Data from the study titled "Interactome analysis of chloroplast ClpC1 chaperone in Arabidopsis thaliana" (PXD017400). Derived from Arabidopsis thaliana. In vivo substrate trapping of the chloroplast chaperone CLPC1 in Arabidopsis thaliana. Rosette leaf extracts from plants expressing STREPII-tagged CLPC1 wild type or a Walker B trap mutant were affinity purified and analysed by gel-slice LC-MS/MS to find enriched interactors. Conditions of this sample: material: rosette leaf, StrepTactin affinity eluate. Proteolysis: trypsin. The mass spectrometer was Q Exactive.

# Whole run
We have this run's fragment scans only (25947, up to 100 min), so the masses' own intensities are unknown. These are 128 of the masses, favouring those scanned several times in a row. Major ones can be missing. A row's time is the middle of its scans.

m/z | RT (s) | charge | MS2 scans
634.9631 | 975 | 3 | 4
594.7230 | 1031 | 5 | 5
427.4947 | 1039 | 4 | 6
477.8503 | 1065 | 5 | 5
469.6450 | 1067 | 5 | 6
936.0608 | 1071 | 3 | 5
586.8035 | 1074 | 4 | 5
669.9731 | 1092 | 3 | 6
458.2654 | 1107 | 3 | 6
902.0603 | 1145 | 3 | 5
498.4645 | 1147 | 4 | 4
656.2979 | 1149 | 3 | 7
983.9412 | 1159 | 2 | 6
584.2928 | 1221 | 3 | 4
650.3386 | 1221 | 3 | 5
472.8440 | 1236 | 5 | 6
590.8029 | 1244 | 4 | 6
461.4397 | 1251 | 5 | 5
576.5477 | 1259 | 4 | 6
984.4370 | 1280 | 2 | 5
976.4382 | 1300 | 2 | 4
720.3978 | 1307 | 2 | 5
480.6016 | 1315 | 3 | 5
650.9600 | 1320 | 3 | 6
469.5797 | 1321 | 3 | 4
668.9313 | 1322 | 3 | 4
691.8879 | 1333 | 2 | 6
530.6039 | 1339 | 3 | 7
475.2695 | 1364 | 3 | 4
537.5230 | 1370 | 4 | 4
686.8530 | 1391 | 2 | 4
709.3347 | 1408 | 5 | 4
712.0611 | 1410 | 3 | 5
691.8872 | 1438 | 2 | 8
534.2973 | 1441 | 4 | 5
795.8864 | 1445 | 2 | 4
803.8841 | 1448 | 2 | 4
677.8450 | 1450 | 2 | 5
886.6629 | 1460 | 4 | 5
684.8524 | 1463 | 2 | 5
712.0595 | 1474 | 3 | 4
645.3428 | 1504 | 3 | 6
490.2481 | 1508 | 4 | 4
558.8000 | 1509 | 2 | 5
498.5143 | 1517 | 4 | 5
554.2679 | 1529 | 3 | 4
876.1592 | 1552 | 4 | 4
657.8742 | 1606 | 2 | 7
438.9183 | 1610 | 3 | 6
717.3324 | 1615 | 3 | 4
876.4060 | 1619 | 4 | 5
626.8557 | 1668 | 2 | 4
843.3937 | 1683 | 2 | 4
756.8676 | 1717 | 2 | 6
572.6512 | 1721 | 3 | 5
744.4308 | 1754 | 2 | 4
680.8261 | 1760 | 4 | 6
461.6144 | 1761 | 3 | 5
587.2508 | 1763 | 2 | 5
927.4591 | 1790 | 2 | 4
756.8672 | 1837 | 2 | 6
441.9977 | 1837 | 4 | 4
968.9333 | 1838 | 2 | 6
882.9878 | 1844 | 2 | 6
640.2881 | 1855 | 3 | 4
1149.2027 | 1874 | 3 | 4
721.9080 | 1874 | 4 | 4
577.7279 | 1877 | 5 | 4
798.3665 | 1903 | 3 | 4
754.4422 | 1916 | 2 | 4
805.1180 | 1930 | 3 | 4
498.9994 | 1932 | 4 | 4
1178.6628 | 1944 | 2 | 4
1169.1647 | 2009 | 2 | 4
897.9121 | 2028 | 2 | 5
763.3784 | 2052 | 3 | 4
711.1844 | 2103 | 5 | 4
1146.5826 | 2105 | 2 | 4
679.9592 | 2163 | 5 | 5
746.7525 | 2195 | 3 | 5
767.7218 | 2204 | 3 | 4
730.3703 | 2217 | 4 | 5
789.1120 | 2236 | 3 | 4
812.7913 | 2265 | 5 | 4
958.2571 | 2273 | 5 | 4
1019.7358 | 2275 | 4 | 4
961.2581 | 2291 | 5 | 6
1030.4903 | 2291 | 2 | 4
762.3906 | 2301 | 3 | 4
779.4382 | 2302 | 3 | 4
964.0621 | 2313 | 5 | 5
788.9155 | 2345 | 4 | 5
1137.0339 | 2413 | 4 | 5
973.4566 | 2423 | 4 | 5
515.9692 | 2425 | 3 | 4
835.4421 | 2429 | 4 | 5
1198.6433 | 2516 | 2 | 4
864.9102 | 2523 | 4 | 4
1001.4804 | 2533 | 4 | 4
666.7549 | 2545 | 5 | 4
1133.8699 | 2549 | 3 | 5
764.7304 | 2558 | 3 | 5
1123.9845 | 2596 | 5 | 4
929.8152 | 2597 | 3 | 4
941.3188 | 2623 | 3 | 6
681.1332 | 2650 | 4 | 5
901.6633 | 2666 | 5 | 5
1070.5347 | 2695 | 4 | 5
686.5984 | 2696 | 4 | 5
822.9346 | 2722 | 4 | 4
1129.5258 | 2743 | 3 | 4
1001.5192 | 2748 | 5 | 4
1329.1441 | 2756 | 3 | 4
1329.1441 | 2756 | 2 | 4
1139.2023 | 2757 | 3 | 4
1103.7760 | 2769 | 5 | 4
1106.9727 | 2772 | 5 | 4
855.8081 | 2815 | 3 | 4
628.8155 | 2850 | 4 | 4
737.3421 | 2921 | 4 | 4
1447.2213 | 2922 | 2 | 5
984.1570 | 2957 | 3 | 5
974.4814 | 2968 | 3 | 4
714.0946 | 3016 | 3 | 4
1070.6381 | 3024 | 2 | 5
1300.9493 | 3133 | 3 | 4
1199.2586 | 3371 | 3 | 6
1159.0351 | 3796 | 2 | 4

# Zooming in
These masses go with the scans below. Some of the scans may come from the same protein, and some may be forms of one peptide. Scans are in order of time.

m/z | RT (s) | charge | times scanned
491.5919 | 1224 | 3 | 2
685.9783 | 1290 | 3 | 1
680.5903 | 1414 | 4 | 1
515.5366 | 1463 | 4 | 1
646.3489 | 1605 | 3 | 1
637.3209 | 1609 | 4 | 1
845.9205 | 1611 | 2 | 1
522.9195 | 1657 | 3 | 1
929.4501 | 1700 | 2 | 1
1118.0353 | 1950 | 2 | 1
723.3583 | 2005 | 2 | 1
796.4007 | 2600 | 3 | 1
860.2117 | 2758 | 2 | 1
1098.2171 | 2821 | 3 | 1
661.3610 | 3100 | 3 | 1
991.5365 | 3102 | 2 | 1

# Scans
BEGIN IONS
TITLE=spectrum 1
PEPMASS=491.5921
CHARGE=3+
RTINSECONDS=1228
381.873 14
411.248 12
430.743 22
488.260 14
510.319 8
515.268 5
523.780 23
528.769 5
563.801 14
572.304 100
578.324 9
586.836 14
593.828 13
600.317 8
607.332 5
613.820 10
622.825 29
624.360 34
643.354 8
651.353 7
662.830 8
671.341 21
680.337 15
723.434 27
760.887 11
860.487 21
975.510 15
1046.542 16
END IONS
Labelled peaks:
- 411.248: y3
- 510.319: y4
- 624.360: y5
- 723.434: y6
- 860.487: y7
- 430.743: y7++
- 975.510: y8
- 488.260: y8++
- 1046.542: y9
- 523.780: y9++
- 572.304: y10++
- 381.873: y10+++
- 622.825: y11++
- 680.337: y12++
- 607.332: y5-NH3
- 515.268: y9-NH3++
- 563.801: y10-NH3++
- 613.820: y11-H2O++
- 671.341: y12-H2O++
Top candidate: LDTPADHVNVHVR, very high, 99%

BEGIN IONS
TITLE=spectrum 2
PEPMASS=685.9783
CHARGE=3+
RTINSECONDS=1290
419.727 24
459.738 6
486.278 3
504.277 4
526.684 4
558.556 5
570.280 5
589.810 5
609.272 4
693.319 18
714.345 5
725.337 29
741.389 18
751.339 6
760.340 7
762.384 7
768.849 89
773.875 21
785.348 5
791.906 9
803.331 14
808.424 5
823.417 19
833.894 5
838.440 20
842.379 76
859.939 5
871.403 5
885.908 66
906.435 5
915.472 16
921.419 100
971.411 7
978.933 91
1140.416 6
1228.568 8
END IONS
Labelled peaks:
- 504.277: y4
- 459.738: y7++
- 725.337: y12++
- 768.849: y13++
- 842.379: y14++
- 885.908: y15++
- 921.419: y16++
- 978.933: y17++
- 609.272: y10-NH3++
- 760.340: y13-NH3++
Top candidate: VDASFSSQSNDREESELR, high, 90%

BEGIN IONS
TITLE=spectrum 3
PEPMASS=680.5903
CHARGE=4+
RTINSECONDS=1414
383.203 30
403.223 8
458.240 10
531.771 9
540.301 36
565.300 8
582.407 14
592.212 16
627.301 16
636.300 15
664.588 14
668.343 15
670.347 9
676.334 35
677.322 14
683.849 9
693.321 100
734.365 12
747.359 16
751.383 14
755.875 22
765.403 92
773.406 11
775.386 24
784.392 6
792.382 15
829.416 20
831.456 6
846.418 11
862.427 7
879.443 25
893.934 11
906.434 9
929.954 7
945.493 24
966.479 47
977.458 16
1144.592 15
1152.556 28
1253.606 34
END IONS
Labelled peaks:
- 403.223: y3
- 668.343: y5
- 765.403: y6
- 383.203: y6++
- 879.443: y7
- 966.479: y8
- 1152.556: y9
- 1253.606: y10
- 627.301: y10++
- 683.849: y11++
- 755.875: y13++
- 829.416: y14++
- 893.934: y15++
- 734.365: b7
- 531.771: b10++
- 677.322: b13++
- 784.392: b15++
- 862.427: y7-NH3
- 747.359: y13-NH3++
- 458.240: b9-H2O++
- 775.386: b15-H2O++
- 664.588: precursor-CH4SO++++
- 676.334: precursor-NH3++++
Top candidate: KGVSM(+15.99)TNKAEFGSITWSNPQHEVR, very high, 99%

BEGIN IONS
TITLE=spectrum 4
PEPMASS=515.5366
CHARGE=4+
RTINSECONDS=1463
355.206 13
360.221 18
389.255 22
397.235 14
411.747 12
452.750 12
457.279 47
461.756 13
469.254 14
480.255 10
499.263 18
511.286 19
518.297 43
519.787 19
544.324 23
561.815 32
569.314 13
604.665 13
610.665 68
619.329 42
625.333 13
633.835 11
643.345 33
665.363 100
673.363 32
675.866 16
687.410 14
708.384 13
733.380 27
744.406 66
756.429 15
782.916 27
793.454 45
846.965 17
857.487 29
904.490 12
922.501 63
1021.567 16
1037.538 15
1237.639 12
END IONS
Labelled peaks:
- 389.255: y3
- 793.454: y6
- 397.235: y6++
- 922.501: y7
- 461.756: y7++
- 518.297: y8++
- 610.665: y16+++
- 619.329: b17+++
- 904.490: y7-H2O
- 452.750: y7-H2O++
- 511.286: precursor-NH3++++
Top candidate: AGTVTANIPQAIEEFKK(+57.02)GK, very low, 30%

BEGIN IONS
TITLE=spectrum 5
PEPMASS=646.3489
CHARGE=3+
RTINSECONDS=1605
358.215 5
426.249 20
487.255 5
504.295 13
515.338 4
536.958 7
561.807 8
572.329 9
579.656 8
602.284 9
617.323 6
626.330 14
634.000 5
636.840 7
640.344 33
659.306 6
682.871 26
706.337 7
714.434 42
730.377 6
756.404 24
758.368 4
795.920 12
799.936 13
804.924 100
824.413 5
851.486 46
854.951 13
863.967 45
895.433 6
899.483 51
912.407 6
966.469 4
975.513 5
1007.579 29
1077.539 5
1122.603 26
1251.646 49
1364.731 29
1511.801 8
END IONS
Labelled peaks:
- 515.338: y4
- 714.434: y6
- 851.486: y7
- 426.249: y7++
- 1007.579: y9
- 504.295: y9++
- 1122.603: y10
- 561.807: y10++
- 1251.646: y11
- 626.330: y11++
- 1364.731: y12
- 682.871: y12++
- 1511.801: y13
- 756.404: y13++
- 804.924: y14++
- 536.958: y14+++
- 579.656: y15+++
- 617.323: y11-H2O++
- 795.920: y14-H2O++
- 640.344: precursor-H2O+++
- 358.215: internal-PFI
- 487.255: internal-PFIE
- 602.284: internal-PFIED
- 659.306: internal-PFIEDG
Top candidate: EAKPFIEDGVHAQNLIR, very high, 99%

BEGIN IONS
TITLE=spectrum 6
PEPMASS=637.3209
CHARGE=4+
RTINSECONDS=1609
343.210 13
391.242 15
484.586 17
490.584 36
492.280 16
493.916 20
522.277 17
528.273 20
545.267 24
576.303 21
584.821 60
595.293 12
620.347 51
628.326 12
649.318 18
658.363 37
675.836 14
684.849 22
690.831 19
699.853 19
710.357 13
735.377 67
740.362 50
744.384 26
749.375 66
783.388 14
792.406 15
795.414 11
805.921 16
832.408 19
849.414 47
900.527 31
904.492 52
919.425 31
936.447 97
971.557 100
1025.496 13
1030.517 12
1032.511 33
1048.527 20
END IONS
Labelled peaks:
- 391.242: y3
- 492.280: y4
- 620.347: y6
- 735.377: y7
- 849.414: y8
- 936.447: y9
- 545.267: b5
- 658.363: b6
- 795.414: b7
- 649.318: b12++
- 749.375: b14++
- 805.921: b15++
- 919.425: y9-NH3
- 1032.511: y10-NH3
- 740.362: b14-H2O++
Top candidate: GMDKLIHDDKGSVTISNDGATIMK, high, 90%

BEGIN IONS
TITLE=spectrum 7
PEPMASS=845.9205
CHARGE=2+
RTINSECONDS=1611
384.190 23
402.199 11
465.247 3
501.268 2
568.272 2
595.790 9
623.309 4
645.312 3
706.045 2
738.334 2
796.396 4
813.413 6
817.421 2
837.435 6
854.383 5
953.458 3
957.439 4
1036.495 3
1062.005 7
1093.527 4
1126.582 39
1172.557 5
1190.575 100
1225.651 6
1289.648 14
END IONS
Labelled peaks:
- 623.309: y5
- 738.334: y6
- 1036.495: y10
- 1093.527: y11
- 1190.575: y12
- 595.790: y12++
- 1289.648: y13
- 402.199: b4
- 501.268: b5
- 1126.582: y12-CH4SO
- 1172.557: y12-H2O
- 1225.651: y13-CH4SO
- 384.190: b4-H2O
Top candidate: NSTVVPGGGAIDM(+15.99)EISK, high, 90%

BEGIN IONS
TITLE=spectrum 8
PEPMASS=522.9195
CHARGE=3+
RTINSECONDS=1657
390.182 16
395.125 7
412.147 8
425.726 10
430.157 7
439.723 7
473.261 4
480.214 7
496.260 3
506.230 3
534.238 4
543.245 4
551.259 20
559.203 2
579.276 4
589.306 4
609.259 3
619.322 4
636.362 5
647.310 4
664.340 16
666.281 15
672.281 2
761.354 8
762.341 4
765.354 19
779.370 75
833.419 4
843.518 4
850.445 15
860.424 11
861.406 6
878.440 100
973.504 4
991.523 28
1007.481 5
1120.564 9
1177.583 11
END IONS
Labelled peaks:
- 551.259: b5
- 664.340: b6
- 779.370: b7
- 878.440: b8
- 439.723: b8++
- 991.523: b9
- 496.260: b9++
- 1120.564: b10
- 1177.583: b11
- 430.157: y4-NH3
- 559.203: y5-NH3
- 672.281: y6-NH3
- 534.238: b5-NH3
- 647.310: b6-NH3
- 761.354: b7-H2O
- 762.341: b7-NH3
- 860.424: b8-H2O
- 861.406: b8-NH3
- 973.504: b9-H2O
- 850.445: a8
Top candidate: LGEHNIDVLEGNEQ, very high, 99%

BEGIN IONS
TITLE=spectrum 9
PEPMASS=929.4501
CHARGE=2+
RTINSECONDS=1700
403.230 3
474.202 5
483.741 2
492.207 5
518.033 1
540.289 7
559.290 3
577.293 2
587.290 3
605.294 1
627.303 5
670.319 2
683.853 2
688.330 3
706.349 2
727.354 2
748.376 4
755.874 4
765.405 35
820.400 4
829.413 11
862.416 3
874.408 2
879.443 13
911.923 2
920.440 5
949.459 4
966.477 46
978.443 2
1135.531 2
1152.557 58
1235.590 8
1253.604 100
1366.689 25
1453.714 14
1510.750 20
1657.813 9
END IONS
Compared with scan 3, the neutral mass is about 861.45 Da lighter. Shared peaks include that scan's y7, y8, y9, y10, y10++, y11++, y13++ and y14++.
Labelled peaks:
- 403.230: y3
- 540.289: y4
- 765.405: y6
- 879.443: y7
- 966.477: y8
- 483.741: y8++
- 1152.557: y9
- 1253.604: y10
- 627.303: y10++
- 1366.689: y11
- 683.853: y11++
- 1453.714: y12
- 727.354: y12++
- 1510.750: y13
- 755.874: y13++
- 1657.813: y14
- 829.413: y14++
- 492.207: b5
- 605.294: b6
- 706.349: b7
- 748.376: y6-NH3
- 862.416: y7-NH3
- 949.459: y8-NH3
- 1135.531: y9-NH3
- 1235.590: y10-H2O
- 820.400: y14-H2O++
- 474.202: b5-H2O
- 587.290: b6-H2O
- 688.330: b7-H2O
- 874.408: b8-H2O
- 920.440: precursor-H2O++
Top candidate: AEFGSITWSNPQHEVR, very high, 99%

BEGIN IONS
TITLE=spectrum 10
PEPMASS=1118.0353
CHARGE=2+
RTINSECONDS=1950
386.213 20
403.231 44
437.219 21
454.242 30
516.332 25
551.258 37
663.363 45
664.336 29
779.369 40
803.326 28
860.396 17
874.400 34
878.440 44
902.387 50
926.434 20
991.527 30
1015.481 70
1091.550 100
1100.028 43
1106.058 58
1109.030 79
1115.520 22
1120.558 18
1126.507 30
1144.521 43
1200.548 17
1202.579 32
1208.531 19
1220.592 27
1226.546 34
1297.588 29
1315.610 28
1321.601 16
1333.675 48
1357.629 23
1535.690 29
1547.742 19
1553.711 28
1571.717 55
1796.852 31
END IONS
Labelled peaks:
- 403.231: y4
- 1091.550: y10
- 1220.592: y11
- 1333.675: y12
- 1571.717: y14
- 437.219: b4
- 551.258: b5
- 664.336: b6
- 803.326: b7
- 1015.481: b9
- 1144.521: b10
- 1202.579: y11-H2O
- 1553.711: y14-H2O
- 1126.507: b10-H2O
- 1297.588: b12-H2O
- 1109.030: precursor-H2O++
Top candidate: LGEHNIDVLEGNEQFINAAK + an aluminium ion in place of three protons (+23.958 Da) (site open), high, 90%

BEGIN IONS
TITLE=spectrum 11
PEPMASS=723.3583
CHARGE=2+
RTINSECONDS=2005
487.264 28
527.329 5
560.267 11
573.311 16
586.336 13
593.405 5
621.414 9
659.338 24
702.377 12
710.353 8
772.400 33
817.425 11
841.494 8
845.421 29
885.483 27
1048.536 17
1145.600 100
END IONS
Labelled peaks:
- 487.264: y4
- 586.336: y5
- 772.400: y7
- 885.483: y8
- 1145.600: y10
- 659.338: internal-PYLGEV
Top candidate: NGEPYLGEVWPGK, very high, 99%

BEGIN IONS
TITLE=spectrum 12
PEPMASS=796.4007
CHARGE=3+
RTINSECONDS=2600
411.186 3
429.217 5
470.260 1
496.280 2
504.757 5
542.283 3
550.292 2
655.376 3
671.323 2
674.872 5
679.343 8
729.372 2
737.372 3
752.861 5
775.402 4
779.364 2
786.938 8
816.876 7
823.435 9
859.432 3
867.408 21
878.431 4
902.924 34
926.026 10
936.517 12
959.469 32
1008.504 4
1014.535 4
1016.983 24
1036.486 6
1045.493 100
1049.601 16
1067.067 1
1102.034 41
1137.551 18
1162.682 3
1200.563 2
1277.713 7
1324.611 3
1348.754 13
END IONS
Labelled peaks:
- 1008.504: y8
- 504.757: y8++
- 671.323: y11++
- 752.861: y12++
- 816.876: y13++
- 867.408: y14++
- 902.924: y15++
- 959.469: y16++
- 1016.983: y17++
- 1045.493: y18++
- 1102.034: y19++
- 1137.551: y20++
- 470.260: b5
- 775.402: b14++
- 411.186: y7-NH3++
- 1324.611: y11-NH3
- 1036.486: y18-H2O++
Top candidate: LAIGDLATQYFADR(+14.02)DIFC(+57.02)AGR, low, 60% or LAIGDLATQYFADRDIFC(+57.02)AGR(+14.02), very low, 20% or LAIGDLATQYFADRD(+14.02)IFC(+57.02)AGR, very low, 10%

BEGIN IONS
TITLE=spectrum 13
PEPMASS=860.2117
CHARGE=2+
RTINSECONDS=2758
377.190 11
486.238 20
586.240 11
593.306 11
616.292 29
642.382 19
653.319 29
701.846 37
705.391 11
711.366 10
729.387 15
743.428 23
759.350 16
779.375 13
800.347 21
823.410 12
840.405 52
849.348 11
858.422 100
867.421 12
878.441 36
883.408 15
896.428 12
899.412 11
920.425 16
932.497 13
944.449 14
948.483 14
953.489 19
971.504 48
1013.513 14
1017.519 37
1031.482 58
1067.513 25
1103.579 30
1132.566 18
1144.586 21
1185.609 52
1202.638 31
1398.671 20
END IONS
Labelled peaks: no ion series assigned
Top candidate: unknown

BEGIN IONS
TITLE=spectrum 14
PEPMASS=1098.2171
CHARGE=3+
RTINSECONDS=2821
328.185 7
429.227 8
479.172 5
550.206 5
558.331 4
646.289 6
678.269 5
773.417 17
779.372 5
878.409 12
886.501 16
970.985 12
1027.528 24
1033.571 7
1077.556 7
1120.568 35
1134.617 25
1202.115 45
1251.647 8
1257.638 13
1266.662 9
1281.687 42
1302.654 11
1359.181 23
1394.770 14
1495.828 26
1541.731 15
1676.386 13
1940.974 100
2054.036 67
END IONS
Labelled peaks:
- 558.331: y5
- 773.417: y7
- 886.501: y8
- 1033.571: y9
- 1134.617: y10
- 1281.687: y11
- 1394.770: y12
- 1495.828: y13
- 1940.974: y17
- 970.985: y17++
- 2054.036: y18
- 1027.528: y18++
- 1120.568: y20++
- 1202.115: y21++
- 1359.181: y24++
- 328.185: b3
- 429.227: b4
- 1257.638: y22-NH3++
Top candidate: LVDTFDAQYSVISNDETLFTFLTNKDAPK, very high, 99%

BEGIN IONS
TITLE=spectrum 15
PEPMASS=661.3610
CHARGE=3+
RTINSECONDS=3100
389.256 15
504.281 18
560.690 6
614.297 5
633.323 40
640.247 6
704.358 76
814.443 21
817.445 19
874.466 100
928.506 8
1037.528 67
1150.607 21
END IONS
Labelled peaks:
- 389.256: y3
- 504.281: y4
- 633.323: y5
- 704.358: y6
- 817.445: y7
- 874.466: y8
- 1037.528: y9
- 1150.607: y10
- 814.443: b8-H2O
- 928.506: b9-NH3
Top candidate: AIYNLGTVLYGLAEDTLR, high, 90%

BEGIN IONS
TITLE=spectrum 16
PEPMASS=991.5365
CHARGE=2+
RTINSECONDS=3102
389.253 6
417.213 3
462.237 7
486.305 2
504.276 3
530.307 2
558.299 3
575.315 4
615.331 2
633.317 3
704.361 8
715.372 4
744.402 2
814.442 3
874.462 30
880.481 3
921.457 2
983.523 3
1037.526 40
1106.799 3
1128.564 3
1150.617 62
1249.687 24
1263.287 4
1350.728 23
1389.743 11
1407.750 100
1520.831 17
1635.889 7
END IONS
The same neutral mass as scan 15, in a different charge state and at about the same time. Recurring here: scan 15's y3, y4, y5, y6, y8, y9 and y10.
Labelled peaks:
- 389.253: y3
- 504.276: y4
- 633.317: y5
- 704.361: y6
- 874.462: y8
- 1037.526: y9
- 1150.617: y10
- 1249.687: y11
- 1350.728: y12
- 1407.750: y13
- 1520.831: y14
- 462.237: b4
- 575.315: b5
- 1389.743: y13-H2O
- 558.299: b5-NH3
- 715.372: b7-H2O
- 814.442: b8-H2O
Top candidate: AIYNLGTVLYGLAEDTLR, very high, 99%

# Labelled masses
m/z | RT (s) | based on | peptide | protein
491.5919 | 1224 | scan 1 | LDTPADHVNVHVR | Maltase (A0A7G2FDZ4)
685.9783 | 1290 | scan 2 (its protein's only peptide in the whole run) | VDASFSSQSNDREESELR | PES (rests on one peptide)
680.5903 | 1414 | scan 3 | KGVSM(+15.99)TNKAEFGSITWSNPQHEVR | SBT1.8
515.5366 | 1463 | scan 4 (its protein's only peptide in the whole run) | AGTVTANIPQAIEEFKK(+57.02)GK (only a guess) | RPL1, if the peptide is right (rests on one peptide)
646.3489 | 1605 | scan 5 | EAKPFIEDGVHAQNLIR | CCT7
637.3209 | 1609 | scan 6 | GMDKLIHDDKGSVTISNDGATIMK | CCT7
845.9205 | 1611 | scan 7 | NSTVVPGGGAIDM(+15.99)EISK | CCT7
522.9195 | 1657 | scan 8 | LGEHNIDVLEGNEQ | Trypsin (P00761) of Sus scrofa, a contaminant
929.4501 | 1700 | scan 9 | AEFGSITWSNPQHEVR | SBT1.8
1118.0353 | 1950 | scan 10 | LGEHNIDVLEGNEQFINAAK + an aluminium ion in place of three protons (+23.958 Da) (site open) | Trypsin (P00761) of Sus scrofa, a contaminant
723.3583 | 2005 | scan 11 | NGEPYLGEVWPGK | Maltase (A0A7G2FDZ4)
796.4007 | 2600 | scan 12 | LAIGDLATQYFADR(+14.02)DIFC(+57.02)AGR (site uncertain) | CCT7
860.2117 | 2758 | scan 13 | unknown | -
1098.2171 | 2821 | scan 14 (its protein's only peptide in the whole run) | LVDTFDAQYSVISNDETLFTFLTNKDAPK | Prolyl endopeptidase (F4I2A0) (rests on one peptide)
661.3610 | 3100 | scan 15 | AIYNLGTVLYGLAEDTLR | HLB1
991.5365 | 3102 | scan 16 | AIYNLGTVLYGLAEDTLR | HLB1

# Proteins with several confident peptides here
- Scans 1 and 11: 2 peptides of Maltase (AT9943_LOCUS18913, A0A7G2FDZ4). These scans cover residues 835-847 and 1155-1167 of its 1324 residues.
- Scans 3 and 9: 2 peptides of Subtilisin-like protease SBT1.8 (SBT1.8, Q9ZUF6). These scans cover residues 721-744 of its 754 residues.
- Scans 5, 6, 7 and 12: 4 peptides of T-complex protein 1 subunit eta (CCT7, Q9SF16). These scans cover residues 47-70, 110-126, 296-316 and 405-421 of its 557 residues.
- Scans 8 and 10: 2 peptides of Trypsin (P00761, Sus scrofa), a common contaminant. These scans cover residues 58-77 of its 231 residues.